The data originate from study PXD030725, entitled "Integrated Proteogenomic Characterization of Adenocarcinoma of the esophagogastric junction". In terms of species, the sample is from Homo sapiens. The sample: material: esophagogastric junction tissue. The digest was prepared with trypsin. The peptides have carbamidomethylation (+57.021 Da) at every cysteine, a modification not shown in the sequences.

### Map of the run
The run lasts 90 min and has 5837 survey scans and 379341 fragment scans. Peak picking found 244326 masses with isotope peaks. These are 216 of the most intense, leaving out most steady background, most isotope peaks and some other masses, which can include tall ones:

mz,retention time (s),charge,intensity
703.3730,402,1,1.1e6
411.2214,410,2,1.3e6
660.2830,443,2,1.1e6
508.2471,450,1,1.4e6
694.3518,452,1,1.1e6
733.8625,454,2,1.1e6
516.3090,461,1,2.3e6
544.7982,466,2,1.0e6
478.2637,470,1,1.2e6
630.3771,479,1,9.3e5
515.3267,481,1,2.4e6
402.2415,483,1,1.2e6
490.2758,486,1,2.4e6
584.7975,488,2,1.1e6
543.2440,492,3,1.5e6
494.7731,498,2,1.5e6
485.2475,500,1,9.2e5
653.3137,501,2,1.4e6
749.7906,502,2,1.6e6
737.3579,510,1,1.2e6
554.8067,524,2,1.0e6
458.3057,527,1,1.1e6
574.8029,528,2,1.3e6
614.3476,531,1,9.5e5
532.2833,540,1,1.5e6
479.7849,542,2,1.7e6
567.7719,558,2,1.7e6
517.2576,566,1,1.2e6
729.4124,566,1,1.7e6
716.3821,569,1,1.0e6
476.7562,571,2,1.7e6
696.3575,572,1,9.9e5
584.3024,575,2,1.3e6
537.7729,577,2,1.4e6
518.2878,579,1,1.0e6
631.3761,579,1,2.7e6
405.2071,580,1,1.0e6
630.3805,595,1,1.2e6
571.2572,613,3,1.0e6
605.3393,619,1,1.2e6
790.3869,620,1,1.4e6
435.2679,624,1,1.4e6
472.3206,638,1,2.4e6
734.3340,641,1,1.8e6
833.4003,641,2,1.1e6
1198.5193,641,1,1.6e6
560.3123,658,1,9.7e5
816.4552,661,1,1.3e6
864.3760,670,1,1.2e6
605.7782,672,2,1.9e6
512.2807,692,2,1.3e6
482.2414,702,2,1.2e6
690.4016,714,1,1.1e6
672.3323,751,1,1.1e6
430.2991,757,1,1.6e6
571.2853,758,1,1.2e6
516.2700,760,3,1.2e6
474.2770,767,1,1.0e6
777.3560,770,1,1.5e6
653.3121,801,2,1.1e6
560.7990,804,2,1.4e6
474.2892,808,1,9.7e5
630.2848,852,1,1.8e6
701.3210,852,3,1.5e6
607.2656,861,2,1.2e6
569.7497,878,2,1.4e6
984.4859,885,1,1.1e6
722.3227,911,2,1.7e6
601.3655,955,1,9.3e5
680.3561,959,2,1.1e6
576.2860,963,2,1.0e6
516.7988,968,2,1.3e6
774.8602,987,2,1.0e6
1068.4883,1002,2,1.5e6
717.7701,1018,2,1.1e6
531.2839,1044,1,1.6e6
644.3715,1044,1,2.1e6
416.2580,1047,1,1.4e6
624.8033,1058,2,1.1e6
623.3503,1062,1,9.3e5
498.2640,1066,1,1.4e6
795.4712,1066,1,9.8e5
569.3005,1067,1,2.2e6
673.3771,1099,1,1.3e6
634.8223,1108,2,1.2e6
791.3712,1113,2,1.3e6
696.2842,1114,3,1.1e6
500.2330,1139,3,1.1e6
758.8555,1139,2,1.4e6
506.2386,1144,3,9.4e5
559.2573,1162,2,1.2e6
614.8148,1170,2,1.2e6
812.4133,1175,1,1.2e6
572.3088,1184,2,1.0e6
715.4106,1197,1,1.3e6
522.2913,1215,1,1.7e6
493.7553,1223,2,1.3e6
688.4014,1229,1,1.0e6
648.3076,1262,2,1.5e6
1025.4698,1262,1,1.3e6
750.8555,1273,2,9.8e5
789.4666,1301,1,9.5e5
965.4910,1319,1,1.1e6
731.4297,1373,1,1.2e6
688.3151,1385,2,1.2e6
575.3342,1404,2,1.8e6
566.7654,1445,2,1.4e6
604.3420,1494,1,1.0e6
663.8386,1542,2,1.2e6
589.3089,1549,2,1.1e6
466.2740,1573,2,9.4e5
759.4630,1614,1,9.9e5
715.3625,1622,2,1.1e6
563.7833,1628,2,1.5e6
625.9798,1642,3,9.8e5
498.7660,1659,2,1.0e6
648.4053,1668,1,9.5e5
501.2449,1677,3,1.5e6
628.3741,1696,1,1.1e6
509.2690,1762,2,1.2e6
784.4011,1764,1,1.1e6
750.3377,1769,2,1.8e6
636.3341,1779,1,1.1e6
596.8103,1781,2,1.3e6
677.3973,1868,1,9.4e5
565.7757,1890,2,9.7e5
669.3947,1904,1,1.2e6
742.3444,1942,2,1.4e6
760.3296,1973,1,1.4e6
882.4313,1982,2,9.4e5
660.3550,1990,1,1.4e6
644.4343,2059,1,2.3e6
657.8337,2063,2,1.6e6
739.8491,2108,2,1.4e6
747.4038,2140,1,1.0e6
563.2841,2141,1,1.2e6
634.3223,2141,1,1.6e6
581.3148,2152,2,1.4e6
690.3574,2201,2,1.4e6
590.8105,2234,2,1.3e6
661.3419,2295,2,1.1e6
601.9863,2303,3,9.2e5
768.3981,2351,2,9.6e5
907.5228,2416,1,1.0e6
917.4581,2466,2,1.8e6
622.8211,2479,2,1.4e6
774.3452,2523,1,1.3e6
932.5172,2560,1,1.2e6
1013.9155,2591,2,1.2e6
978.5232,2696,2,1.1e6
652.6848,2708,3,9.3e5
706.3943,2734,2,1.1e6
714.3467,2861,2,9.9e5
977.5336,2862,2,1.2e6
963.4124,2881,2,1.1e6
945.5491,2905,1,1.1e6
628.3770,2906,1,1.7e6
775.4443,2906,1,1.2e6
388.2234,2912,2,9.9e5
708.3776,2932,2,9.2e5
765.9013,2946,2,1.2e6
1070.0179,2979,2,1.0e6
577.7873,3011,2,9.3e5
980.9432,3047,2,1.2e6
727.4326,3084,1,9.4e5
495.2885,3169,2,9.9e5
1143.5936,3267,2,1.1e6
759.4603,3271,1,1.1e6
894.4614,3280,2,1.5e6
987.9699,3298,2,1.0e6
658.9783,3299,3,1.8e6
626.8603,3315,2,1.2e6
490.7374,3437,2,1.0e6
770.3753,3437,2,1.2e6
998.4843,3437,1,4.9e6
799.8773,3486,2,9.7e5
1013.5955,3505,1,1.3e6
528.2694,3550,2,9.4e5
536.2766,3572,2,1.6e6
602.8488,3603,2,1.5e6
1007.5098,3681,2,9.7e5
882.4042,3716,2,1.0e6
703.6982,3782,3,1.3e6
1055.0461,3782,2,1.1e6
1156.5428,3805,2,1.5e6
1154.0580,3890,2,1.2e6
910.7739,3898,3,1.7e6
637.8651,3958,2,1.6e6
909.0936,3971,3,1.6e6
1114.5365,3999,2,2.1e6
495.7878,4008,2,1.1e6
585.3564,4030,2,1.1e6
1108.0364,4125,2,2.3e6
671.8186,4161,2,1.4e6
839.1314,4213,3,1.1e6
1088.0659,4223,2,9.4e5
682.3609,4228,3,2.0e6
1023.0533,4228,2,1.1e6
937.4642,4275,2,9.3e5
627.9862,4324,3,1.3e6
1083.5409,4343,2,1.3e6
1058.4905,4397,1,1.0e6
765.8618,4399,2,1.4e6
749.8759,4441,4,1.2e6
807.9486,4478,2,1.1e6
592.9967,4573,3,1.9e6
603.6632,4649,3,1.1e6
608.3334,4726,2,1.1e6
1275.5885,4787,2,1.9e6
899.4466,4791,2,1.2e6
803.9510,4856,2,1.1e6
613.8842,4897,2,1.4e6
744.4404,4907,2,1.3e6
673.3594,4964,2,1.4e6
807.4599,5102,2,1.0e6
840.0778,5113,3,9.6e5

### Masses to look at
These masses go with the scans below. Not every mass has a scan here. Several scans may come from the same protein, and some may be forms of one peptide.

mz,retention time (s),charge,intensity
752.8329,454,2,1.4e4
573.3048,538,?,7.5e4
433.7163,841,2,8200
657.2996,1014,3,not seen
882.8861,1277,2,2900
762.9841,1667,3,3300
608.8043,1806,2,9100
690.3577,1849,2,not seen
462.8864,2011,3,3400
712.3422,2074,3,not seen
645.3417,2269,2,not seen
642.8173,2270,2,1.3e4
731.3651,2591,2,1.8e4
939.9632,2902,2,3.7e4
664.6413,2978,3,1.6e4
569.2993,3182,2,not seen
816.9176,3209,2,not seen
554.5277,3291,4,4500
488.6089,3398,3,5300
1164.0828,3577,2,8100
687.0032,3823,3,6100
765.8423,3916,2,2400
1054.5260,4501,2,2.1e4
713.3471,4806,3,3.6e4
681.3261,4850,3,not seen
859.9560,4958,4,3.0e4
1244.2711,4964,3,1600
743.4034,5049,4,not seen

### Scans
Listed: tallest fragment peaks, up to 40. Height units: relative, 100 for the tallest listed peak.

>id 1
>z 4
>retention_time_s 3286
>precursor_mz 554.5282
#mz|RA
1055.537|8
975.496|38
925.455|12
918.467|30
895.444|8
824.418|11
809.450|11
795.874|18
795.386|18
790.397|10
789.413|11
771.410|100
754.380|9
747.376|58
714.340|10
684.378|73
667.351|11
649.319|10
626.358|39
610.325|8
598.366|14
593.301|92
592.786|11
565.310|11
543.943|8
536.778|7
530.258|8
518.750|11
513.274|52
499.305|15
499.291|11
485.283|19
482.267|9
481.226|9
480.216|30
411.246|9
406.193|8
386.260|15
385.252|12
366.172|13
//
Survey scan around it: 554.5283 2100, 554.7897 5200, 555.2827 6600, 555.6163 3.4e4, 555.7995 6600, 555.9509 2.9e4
Likeliest peptide: RQEVIYELMQTEFHHVR - secure
Source protein: A-kinase anchor protein 13 (AKAP13, Q12802)
Identified fragments:
406.19	internal IYE
411.25	y3
485.28	a4
513.27	b4
518.75	y8-17^2
592.79	y9^2
598.37	a5
626.36	b5
649.32	y10^2
771.41	b6-18
789.41	b6
795.39	y12^2
824.42	y6
918.47	b7
925.46	y7

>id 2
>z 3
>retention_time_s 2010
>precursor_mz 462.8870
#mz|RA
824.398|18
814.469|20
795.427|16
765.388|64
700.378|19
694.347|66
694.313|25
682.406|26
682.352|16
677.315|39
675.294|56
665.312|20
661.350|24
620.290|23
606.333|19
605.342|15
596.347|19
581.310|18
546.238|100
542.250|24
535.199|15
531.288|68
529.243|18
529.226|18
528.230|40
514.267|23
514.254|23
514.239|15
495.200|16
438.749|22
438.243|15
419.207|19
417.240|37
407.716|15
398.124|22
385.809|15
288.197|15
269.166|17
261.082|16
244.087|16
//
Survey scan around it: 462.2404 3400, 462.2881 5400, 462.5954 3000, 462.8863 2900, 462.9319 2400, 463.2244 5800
Likeliest peptide: no peptide assigned

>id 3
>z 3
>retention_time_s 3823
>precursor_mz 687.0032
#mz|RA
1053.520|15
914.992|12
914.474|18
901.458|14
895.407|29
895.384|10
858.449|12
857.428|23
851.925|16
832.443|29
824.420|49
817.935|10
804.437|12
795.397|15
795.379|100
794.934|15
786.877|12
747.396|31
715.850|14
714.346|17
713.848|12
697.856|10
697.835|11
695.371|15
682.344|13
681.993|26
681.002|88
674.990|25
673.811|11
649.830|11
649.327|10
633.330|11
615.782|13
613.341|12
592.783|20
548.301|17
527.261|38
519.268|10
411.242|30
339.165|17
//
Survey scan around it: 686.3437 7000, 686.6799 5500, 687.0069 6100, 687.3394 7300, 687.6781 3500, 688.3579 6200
Compared with scan 1, this peptide measures about 156.10 Da lighter. Recurring here: scan 1's y3, y6, y9^2, y10^2 and y12^2. Moved by the same mass: that scan's b6 to 633.33 (b5 here).
Likeliest peptide: QEVIYELMQTEFHHVR - secure
Source protein: A-kinase anchor protein 13 (AKAP13, Q12802)
Identified fragments:
339.17	b3-18
411.24	y3
527.26	y8^2
548.30	y4
592.78	y9^2
633.33	b5
649.33	y10^2
649.83	y10^2 M+1
681.00	precursor-18^3
695.37	y5
713.85	y11^2
714.35	y11^2 M+1
786.88	y12-17^2
795.38	y12^2
824.42	y6
851.93	y13^2
857.43	b7-18
901.46	y14^2
1053.52	y8

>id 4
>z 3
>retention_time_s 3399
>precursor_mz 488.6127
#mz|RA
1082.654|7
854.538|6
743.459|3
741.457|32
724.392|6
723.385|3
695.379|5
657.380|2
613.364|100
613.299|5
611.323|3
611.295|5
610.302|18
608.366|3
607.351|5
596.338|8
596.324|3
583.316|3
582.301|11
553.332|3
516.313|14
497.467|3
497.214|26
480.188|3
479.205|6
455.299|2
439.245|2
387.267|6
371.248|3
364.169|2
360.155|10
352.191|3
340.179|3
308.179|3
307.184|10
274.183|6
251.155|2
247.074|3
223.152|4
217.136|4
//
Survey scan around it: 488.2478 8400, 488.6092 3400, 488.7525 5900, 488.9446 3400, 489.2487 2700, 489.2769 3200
Likeliest peptide: HLMDLLKPELVR - secure
Source protein: Gamma-tubulin complex component 3 (TUBGCP3, Q96CW5)
Identified fragments:
223.15	a2
247.07	internal MD
251.16	b2
274.18	y2
307.18	y5^2
360.16	internal LMD
387.27	y3
479.21	b4-18
497.21	b4
516.31	y4
582.30	a5
596.34	y5-17
607.35	y10^2
610.30	b5
613.36	y5
723.39	b6
741.46	y6
854.54	y7
1082.65	y9

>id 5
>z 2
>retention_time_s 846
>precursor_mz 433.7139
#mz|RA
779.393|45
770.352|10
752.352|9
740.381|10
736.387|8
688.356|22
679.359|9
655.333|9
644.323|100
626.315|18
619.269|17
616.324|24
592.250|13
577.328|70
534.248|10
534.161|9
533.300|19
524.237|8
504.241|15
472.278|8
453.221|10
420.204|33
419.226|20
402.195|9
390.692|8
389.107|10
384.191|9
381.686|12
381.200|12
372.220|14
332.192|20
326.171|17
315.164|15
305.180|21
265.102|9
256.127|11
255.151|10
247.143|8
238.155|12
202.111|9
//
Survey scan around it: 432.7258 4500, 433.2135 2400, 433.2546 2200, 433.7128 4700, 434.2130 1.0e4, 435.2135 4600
Likeliest peptide: SYTLN[Ammonia-loss]GTK - uncertain
Source protein: Glutaryl-CoA dehydrogenase, mitochondrial (GCDH, Q92947), if the peptide is right
Identified fragments:
305.18	y3
381.69	y7-17^2
384.19	y4-18
402.20	y4
616.32	y6
619.27	b6
779.39	y7

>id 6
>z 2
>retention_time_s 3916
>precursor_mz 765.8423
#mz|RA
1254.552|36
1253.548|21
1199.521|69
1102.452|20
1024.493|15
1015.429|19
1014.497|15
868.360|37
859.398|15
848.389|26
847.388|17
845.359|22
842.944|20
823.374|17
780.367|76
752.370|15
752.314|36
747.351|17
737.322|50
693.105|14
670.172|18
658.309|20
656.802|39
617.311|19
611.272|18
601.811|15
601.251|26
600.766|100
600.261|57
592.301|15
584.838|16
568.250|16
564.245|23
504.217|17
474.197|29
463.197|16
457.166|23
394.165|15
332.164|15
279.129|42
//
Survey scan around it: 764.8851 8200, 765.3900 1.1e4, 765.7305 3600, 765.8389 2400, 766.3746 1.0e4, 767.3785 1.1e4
Likeliest peptide: SMIPSFMTMDQSR - secure
Source protein: Gamma-tubulin complex component 3 (TUBGCP3, Q96CW5)
Identified fragments:
332.16	b3
463.20	internal PSFM
564.25	internal PSFMT
600.26	y10^2
656.80	y11^2
737.32	y6
868.36	y7
1015.43	y8
1102.45	y9
1199.52	y10

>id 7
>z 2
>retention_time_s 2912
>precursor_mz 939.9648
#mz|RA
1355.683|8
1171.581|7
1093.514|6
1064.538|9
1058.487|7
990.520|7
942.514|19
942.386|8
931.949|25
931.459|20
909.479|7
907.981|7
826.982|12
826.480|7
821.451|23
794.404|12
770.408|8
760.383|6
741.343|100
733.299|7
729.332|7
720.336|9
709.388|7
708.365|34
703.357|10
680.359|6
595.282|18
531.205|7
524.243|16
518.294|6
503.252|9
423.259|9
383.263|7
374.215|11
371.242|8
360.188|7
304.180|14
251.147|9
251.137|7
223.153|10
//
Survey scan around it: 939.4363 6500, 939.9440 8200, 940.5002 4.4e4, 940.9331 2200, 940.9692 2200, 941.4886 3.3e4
Likeliest peptide: HLASDAIINENYDYLK - probable
Source protein: Nuclear pore complex protein Nup98-Nup96 (NUP98, P52948)
Identified fragments:
223.15	a2
251.15	b2
304.18	b3-18
423.26	y3
524.24	b5
595.28	b6
708.37	b7
821.45	b8
931.46	precursor-17^2
1058.49	y8
1064.54	b10
1355.68	y11

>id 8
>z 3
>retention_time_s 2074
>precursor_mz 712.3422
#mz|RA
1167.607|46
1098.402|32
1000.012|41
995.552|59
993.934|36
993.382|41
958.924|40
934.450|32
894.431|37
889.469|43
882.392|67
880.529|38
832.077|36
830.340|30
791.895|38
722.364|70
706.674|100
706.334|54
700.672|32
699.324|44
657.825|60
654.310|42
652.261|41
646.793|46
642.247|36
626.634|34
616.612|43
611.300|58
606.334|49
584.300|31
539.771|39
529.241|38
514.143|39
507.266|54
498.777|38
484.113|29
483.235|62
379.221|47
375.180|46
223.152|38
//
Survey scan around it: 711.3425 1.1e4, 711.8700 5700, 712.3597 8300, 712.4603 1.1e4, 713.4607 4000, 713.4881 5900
Likeliest peptide: HIQQVDCSGN[Deamidated]DLEQLHIK - favoured
Source protein: Nuclear pore complex protein Nup98-Nup96 (NUP98, P52948), if the peptide is right
Identified fragments:
223.15	a2
507.27	b4
584.30	y10^2
606.33	b5
699.32	y12-17^2
706.33	precursor-18^3
706.67	precursor-17^3
880.53	y7
995.55	y8
1167.61	y10

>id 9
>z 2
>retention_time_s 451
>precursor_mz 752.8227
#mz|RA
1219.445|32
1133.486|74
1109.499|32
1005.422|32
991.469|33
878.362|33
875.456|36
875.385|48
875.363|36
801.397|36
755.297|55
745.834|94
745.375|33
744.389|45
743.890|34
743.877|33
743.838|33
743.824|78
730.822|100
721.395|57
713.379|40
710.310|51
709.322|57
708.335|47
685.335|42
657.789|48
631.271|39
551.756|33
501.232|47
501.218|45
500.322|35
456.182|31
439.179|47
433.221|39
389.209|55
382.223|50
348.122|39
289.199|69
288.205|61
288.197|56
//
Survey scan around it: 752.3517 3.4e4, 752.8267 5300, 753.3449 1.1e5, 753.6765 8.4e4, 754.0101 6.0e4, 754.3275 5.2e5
Likeliest peptide: GGEKEEGDDGQDLR - probable
Source protein: A-kinase anchor protein 13 (AKAP13, Q12802)
Identified fragments:
288.21	y2
501.23	b5
685.34	y6-18
743.82	precursor-18^2
875.39	y8
1133.49	y10

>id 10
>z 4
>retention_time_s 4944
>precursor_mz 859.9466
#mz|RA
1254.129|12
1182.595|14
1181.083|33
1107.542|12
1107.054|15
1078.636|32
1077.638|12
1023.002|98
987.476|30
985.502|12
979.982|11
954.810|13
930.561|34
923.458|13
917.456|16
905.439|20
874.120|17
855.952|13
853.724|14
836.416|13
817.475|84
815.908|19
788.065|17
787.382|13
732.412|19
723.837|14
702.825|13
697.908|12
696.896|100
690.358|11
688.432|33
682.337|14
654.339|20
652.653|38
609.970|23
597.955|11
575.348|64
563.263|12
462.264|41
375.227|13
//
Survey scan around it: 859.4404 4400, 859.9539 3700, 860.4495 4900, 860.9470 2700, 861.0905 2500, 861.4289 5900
Likeliest peptide: VHPTLGSGTAETRPPENTQAPAFFLELLSLSR - probable
Source protein: Serine/threonine-protein kinase/endoribonuclease IRE2 (ERN2, Q76MJ5)
Identified fragments:
462.26	y4
575.35	y5
654.34	b13^2
682.34	b20^3
688.43	y6
696.90	y12^2
732.41	y13^2
787.38	b23^3
815.91	b16^2
817.48	y7
836.42	b24^3
874.12	b25^3
923.46	b18^2
930.56	y8
954.81	b27^3
987.48	b19^2
1023.00	b20^2
1077.64	y9
1107.05	b22^2
1254.13	b24^2

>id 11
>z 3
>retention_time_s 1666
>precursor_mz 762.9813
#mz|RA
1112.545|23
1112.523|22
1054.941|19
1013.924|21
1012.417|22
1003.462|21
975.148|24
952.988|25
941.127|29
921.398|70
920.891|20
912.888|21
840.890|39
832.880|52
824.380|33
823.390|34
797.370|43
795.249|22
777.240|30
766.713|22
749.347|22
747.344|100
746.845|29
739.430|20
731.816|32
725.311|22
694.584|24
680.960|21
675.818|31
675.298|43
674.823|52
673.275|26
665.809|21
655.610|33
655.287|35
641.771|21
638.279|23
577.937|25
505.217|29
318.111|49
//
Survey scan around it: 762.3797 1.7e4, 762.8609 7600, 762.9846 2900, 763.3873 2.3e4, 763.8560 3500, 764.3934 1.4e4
Likeliest peptide: DMAECSTPLPEDCSPTHSPR - probable
Source protein: A-kinase anchor protein 13 (AKAP13, Q12802)
Identified fragments:
318.11	b3
641.77	y11^2
680.96	y18^3
746.85	y13^2
777.24	b7-18
797.37	y14^2
840.89	y15^2
920.89	y16^2
1012.42	y18-17^2

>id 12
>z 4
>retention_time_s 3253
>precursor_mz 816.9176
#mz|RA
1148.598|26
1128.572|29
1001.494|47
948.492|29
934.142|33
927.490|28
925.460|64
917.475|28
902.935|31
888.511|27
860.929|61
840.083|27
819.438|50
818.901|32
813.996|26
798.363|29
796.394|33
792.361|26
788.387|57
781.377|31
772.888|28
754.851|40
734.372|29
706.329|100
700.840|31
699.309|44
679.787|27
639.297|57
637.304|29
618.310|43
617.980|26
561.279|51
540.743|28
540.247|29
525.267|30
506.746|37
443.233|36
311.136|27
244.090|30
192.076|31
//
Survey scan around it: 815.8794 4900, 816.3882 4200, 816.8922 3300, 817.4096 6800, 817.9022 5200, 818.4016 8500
Likeliest peptide: VYAHIYHQHFDPVIQLQEEAHLNTSFK - probable
Source protein: MOB kinase activator 1B (MOB1B, Q7L9L4)
Identified fragments:
506.75	b8^2
706.33	b11^2
754.85	b12^2
772.89	y13^2
840.08	y21^3
860.93	b14^2
917.48	y8
927.49	y16^2
1001.49	y25^3

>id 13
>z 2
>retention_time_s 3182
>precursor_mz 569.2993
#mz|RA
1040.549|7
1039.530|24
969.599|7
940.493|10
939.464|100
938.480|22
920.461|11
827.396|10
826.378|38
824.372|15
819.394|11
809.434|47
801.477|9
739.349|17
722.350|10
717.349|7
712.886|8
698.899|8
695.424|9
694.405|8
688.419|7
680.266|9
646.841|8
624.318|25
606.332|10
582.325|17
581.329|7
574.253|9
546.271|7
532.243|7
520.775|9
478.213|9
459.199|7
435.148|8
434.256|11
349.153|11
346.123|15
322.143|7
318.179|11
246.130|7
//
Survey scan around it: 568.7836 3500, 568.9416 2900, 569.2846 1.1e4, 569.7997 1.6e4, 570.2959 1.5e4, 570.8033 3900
Likeliest peptide: VVLSDFGLCK - probable
Source protein: Serine/threonine-protein kinase/endoribonuclease IRE2 (ERN2, Q76MJ5)
Identified fragments:
318.18	internal FGL
478.21	internal FGLC
624.32	y5
739.35	y6
826.38	y7
939.46	y8

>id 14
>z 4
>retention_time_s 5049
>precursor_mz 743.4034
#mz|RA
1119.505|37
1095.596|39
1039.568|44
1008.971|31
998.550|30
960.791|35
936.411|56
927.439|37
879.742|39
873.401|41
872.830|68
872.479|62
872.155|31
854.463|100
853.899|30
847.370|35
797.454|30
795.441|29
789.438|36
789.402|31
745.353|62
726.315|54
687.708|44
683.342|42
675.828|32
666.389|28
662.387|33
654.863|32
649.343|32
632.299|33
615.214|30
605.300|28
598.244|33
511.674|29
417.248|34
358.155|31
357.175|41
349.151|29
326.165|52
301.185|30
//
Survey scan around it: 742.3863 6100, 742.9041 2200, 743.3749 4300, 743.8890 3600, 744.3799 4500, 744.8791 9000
Likeliest peptide: GGLEPEVVLQQLMSGLAHLHSLHIVHR - uncertain
Source protein: Serine/threonine-protein kinase/endoribonuclease IRE2 (ERN2, Q76MJ5), if the peptide is right
Identified fragments:
357.18	b4
854.46	y15^2
872.16	y23^3
998.55	y8
1095.60	y19^2

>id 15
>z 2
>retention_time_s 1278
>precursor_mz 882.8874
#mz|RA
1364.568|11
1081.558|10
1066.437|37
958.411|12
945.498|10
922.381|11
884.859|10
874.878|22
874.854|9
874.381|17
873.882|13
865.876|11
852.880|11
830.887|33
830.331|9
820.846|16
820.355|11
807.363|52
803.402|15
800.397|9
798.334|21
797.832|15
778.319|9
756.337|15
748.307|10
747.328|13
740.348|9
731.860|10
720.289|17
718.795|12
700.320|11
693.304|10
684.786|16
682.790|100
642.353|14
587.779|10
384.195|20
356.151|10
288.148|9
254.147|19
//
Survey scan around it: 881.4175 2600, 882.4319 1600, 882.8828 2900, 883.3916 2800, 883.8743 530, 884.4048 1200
Likeliest peptide: GLTEPNSGSDPSSMETR - probable
Source protein: Glutaryl-CoA dehydrogenase, mitochondrial (GCDH, Q92947)
Identified fragments:
254.15	b3-18
682.79	y13^2
797.83	y15^2
798.33	y15^2 M+1
807.36	y7
873.88	precursor-18^2
874.38	precursor-17^2
874.88	precursor-17^2 M+1
922.38	y8
958.41	b10
1066.44	y10
1364.57	y13

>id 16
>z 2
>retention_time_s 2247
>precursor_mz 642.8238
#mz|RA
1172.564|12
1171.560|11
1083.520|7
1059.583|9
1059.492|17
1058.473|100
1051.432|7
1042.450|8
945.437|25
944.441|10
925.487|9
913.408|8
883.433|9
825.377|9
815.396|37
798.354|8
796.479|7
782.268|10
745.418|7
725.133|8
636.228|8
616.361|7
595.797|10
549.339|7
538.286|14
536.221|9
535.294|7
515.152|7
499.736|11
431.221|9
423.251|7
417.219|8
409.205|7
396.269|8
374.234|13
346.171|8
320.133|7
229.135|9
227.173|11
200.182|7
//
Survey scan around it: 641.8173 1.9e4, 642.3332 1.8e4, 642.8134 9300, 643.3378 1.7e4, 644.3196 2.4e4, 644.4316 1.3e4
Likeliest peptide: IINENYDYLK - secure
Source protein: Nuclear pore complex protein Nup98-Nup96 (NUP98, P52948)
Identified fragments:
227.17	b2
538.29	y4
798.35	y6-17
815.40	y6
944.44	y7
1058.47	y8
1171.56	y9
1172.56	y9 M+1

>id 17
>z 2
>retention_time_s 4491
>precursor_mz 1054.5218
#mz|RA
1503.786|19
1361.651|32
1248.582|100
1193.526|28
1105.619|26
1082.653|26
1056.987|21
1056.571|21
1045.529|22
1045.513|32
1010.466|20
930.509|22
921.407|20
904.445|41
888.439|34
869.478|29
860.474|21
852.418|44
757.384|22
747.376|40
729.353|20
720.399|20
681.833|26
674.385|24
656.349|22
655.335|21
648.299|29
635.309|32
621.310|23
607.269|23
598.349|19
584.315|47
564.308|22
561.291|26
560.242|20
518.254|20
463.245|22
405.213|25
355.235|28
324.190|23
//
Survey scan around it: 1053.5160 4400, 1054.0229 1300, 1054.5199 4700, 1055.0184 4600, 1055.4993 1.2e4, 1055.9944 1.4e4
Likeliest peptide: YGIAWGVLGASEFCLHTAR - probable
Source protein: Glutaryl-CoA dehydrogenase, mitochondrial (GCDH, Q92947)
Identified fragments:
405.21	b4
747.38	b7
757.38	y6
852.42	y15^2
860.47	b8
904.45	y7
1045.51	precursor-18^2
1248.58	y11
1361.65	y12

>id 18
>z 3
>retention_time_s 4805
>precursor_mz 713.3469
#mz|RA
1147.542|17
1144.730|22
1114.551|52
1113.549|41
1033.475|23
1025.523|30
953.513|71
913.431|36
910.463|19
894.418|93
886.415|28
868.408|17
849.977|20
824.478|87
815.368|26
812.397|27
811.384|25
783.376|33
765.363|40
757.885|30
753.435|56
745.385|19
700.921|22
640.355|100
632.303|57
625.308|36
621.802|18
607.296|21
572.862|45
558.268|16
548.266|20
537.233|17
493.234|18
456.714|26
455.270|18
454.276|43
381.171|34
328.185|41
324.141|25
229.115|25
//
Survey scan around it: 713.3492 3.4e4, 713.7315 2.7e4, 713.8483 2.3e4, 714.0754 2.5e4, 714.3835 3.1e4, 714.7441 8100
Likeliest peptide: HWSLTWTLCEALWGHLK - probable
Source protein: Nuclear pore complex protein Nup98-Nup96 (NUP98, P52948)
Identified fragments:
324.14	b2
454.28	y4
456.71	b7^2
548.27	y9-18^2
607.30	b5-18
625.31	b5
640.36	y5
753.44	y6
811.38	b6
824.48	y7
894.42	b7-18
953.51	y8
1025.52	b8
1113.55	y9
1114.55	y9 M+1

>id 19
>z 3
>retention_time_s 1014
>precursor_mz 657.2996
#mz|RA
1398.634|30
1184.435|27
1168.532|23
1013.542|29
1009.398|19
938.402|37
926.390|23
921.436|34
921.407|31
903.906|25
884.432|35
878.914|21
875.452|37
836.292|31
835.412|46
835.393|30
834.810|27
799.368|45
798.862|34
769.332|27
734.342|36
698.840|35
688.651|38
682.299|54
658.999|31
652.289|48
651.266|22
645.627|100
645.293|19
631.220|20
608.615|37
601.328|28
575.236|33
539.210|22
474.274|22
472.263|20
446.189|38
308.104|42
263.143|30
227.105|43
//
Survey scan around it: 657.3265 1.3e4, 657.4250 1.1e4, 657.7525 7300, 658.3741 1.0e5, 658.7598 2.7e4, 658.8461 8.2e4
Likeliest peptide: GASSAEAPDGDKDAPEPLDK - probable
Source protein: Tumor necrosis factor receptor superfamily member 13C (TNFRSF13C, Q96RJ3)
Identified fragments:
601.33	y5
698.84	y13^2
734.34	y14^2
798.86	y15^2
799.37	y15^2 M+1
884.43	y8
921.44	y18^2

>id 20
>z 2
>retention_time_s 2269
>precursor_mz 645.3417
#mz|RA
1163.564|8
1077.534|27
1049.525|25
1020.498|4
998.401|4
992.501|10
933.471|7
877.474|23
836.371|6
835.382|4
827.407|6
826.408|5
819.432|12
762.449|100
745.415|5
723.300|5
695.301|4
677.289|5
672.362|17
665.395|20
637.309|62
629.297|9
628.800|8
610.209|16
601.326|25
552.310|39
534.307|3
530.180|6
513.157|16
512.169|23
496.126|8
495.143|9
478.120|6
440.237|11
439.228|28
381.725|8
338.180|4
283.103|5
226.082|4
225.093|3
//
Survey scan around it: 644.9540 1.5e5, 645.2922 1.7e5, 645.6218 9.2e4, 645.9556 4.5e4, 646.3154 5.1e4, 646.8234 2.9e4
Likeliest peptide: VIGSNFAPTVER - secure
Source protein: Gamma-tubulin complex component 3 (TUBGCP3, Q96CW5)
Identified fragments:
601.33	y5
672.36	y6
819.43	y7
933.47	y8
1020.50	y9
1077.53	y10

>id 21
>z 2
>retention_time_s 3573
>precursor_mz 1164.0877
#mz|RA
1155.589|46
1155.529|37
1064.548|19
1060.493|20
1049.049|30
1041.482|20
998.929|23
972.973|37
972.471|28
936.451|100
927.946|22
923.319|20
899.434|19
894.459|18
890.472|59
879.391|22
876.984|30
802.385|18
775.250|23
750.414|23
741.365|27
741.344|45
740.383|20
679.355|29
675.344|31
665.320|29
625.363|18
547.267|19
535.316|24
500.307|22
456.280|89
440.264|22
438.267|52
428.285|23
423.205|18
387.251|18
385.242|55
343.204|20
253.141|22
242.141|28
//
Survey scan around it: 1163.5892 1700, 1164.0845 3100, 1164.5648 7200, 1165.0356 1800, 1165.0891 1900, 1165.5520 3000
Likeliest peptide: GLTLAPADGPTTDEVTLQVSGER - uncertain
Source protein: Serine/threonine-protein kinase/endoribonuclease IRE2 (ERN2, Q76MJ5), if the peptide is right
Identified fragments:
385.24	b4
428.29	a5
438.27	b5-18
456.28	b5
535.32	b6-18
675.34	y6
927.95	y18-17^2
936.45	y18^2
1155.59	precursor-17^2

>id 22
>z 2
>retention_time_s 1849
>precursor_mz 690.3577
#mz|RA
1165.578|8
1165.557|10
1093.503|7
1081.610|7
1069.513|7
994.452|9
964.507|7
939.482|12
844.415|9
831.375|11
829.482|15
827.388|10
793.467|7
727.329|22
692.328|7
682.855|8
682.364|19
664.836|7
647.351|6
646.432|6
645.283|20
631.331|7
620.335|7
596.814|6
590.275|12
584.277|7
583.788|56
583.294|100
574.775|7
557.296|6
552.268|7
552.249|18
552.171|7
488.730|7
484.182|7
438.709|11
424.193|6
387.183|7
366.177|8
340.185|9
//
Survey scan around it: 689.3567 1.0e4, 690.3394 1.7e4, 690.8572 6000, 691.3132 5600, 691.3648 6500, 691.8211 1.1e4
Likeliest peptide: TIPELVHASPCR - favoured
Source protein: Serine/threonine-protein kinase/endoribonuclease IRE2 (ERN2, Q76MJ5), if the peptide is right
Identified fragments:
340.19	internal IPE
574.78	y10-17^2
583.29	y10^2
590.28	y5
647.35	internal PELVHA
727.33	y6
939.48	y8
1165.58	y10

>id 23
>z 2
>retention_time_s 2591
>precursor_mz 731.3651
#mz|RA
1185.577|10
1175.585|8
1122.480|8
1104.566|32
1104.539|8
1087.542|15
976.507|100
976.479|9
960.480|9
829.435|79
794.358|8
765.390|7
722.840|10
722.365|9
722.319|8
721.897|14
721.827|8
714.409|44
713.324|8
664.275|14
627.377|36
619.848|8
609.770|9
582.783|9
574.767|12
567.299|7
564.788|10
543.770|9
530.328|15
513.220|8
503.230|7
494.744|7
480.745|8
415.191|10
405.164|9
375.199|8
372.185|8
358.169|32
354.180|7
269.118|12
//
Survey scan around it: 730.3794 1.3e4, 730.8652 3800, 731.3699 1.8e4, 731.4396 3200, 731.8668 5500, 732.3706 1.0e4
Likeliest peptide: ATNAQFDSPEILR - secure
Source protein: Gamma-tubulin complex component 3 (TUBGCP3, Q96CW5)
Identified fragments:
269.12	b3-18
358.17	b4
415.19	internal TNAQ
530.33	y4
543.77	y9-18^2
627.38	y5
714.41	y6
722.37	precursor-18^2
722.84	precursor-17^2
829.44	y7
976.51	y8
1087.54	y9-17
1104.57	y9
1175.59	y10

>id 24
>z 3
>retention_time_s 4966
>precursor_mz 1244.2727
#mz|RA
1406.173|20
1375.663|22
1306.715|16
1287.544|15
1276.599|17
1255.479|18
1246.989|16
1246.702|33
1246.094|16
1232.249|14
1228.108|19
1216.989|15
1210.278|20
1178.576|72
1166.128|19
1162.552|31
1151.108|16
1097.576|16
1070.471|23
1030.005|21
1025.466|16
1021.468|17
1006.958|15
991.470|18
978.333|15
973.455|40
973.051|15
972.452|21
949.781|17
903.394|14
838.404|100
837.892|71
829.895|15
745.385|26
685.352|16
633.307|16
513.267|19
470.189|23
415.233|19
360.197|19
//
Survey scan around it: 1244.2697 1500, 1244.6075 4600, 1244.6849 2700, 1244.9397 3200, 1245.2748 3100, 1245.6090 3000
Likeliest peptide: ASATGMIIMDGVEVPEENVLPGASSLGGPFGCLNNAR - uncertain
Source protein: Glutaryl-CoA dehydrogenase, mitochondrial (GCDH, Q92947), if the peptide is right
Identified fragments:
360.20	y3
470.19	internal PEEN
513.27	internal PGASSL
745.39	b8
837.89	y17^2
973.46	b10-18
991.47	b10
1162.55	y11
1178.58	y23^2
1228.11	y24^2
1276.60	b13
1375.66	b14

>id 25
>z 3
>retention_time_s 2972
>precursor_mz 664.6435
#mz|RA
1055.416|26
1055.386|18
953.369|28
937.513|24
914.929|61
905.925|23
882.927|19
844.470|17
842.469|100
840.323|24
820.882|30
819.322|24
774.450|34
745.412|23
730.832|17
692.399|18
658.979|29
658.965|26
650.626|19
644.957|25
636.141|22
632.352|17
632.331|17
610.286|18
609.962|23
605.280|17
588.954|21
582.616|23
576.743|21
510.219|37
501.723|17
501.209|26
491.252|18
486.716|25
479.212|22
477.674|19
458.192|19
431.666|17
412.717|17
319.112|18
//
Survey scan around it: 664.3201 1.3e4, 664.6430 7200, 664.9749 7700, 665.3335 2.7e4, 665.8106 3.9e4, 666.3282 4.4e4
Likeliest peptide: DNWHEHISMPLQTDLR - probable
Source protein: Serine/threonine-protein kinase/endoribonuclease IRE2 (ERN2, Q76MJ5)
Identified fragments:
458.19	b7-17^2
501.21	b8-18^2
510.22	b8^2
632.33	y5
658.98	precursor-17^3
745.41	y6
819.32	b6
842.47	y7

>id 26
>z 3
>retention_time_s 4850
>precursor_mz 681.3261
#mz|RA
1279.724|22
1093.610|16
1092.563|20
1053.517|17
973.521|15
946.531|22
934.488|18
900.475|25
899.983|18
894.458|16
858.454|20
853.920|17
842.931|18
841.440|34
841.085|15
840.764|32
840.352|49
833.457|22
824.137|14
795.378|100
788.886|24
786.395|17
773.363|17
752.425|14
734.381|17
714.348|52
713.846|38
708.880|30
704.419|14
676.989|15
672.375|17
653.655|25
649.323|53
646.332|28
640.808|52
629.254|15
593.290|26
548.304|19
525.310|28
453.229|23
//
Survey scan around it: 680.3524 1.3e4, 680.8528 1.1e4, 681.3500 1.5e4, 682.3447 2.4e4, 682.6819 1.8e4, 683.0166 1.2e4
Against scan 3, this peptide measures about 17.03 Da lighter. Recurring here: scan 3's y4, y8, y10^2, y11^2 and y12^2.
Likeliest peptide: [Gln->pyro-Glu]-QEVIYELMQTEFHHVR - probable
Source protein: A-kinase anchor protein 13 (AKAP13, Q12802)
Identified fragments:
453.23	b4
548.30	y4
640.81	y10-17^2
649.32	y10^2
713.85	y11^2
714.35	y11^2 M+1
795.38	y12^2
1053.52	y8

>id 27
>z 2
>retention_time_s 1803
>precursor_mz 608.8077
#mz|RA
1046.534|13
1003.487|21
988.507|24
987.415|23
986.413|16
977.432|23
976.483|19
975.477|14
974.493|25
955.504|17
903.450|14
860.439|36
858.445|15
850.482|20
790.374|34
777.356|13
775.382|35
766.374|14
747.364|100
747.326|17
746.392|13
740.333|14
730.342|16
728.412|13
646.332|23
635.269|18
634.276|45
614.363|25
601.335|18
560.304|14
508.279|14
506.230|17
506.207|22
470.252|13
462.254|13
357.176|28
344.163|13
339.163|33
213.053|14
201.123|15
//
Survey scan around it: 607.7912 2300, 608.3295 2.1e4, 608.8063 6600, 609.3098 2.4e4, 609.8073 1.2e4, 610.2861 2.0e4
Likeliest peptide: EVQLLQESDR - secure
Source protein: Serine/threonine-protein kinase/endoribonuclease IRE2 (ERN2, Q76MJ5)
Identified fragments:
201.12	a2
339.16	b3-18
357.18	b3
470.25	b4
506.23	y4
634.28	y5
730.34	y6-17
747.36	y6
860.44	y7
988.51	y8

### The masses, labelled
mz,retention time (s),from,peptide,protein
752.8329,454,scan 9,GGEKEEGDDGQDLR,AKAP13
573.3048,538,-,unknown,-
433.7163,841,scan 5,SYTLN[Ammonia-loss]GTK (uncertain),"GCDH, if the peptide is right"
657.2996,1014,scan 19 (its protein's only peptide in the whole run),GASSAEAPDGDKDAPEPLDK,TNFRSF13C (rests on one peptide)
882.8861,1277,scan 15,GLTEPNSGSDPSSMETR,GCDH
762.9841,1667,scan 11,DMAECSTPLPEDCSPTHSPR,AKAP13
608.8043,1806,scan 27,EVQLLQESDR,ERN2
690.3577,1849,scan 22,TIPELVHASPCR (uncertain),"ERN2, if the peptide is right"
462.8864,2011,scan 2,unknown,-
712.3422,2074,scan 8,HIQQVDCSGN[Deamidated]DLEQLHIK (uncertain),"NUP98, if the peptide is right"
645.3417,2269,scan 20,VIGSNFAPTVER,TUBGCP3
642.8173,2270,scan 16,IINENYDYLK,NUP98
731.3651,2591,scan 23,ATNAQFDSPEILR,TUBGCP3
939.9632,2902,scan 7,HLASDAIINENYDYLK,NUP98
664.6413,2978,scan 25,DNWHEHISMPLQTDLR,ERN2
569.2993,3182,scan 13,VVLSDFGLCK,ERN2
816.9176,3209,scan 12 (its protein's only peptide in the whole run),VYAHIYHQHFDPVIQLQEEAHLNTSFK,MOB1B (rests on one peptide)
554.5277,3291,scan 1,RQEVIYELMQTEFHHVR,AKAP13
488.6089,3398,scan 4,HLMDLLKPELVR,TUBGCP3
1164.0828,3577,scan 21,GLTLAPADGPTTDEVTLQVSGER (uncertain),"ERN2, if the peptide is right"
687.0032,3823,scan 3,QEVIYELMQTEFHHVR,AKAP13
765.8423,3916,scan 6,SMIPSFMTMDQSR,TUBGCP3
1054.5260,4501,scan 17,YGIAWGVLGASEFCLHTAR,GCDH
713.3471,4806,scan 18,HWSLTWTLCEALWGHLK,NUP98
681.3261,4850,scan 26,[Gln->pyro-Glu]-QEVIYELMQTEFHHVR,AKAP13
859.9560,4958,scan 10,VHPTLGSGTAETRPPENTQAPAFFLELLSLSR,ERN2
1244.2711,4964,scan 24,ASATGMIIMDGVEVPEENVLPGASSLGGPFGCLNNAR (uncertain),"GCDH, if the peptide is right"
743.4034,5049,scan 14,GGLEPEVVLQQLMSGLAHLHSLHIVHR (uncertain),"ERN2, if the peptide is right"

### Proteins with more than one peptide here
- Scans 1, 3, 9, 11 and 26: 4 peptides of A-kinase anchor protein 13 (AKAP13, Q12802). These scans cover residues 1995-2011, 2385-2404 and 2481-2494 of its 2813 residues.
- Scans 4, 6, 20 and 23: 4 peptides of Gamma-tubulin complex component 3 (TUBGCP3, Q96CW5). These scans cover residues 38-49, 469-481, 576-587 and 607-619 of its 907 residues.
- Scans 7, 16 and 18: 3 peptides of Nuclear pore complex protein Nup98-Nup96 (NUP98, P52948). These scans cover residues 1268-1284 and 1653-1668 of its 1817 residues. Scan 8 may belong here too.
- Scans 10, 13, 25 and 27: 4 peptides of Serine/threonine-protein kinase/endoribonuclease IRE2 (ERN2, Q76MJ5). These scans cover residues 376-407, 561-570, 656-665 and 821-836 of its 926 residues. Scans 14, 21 and 22 may belong here too.
- Scans 15 and 17: 2 peptides of Glutaryl-CoA dehydrogenase, mitochondrial (GCDH, Q92947). These scans cover residues 178-194 and 295-313 of its 438 residues. Scans 5 and 24 may belong here too.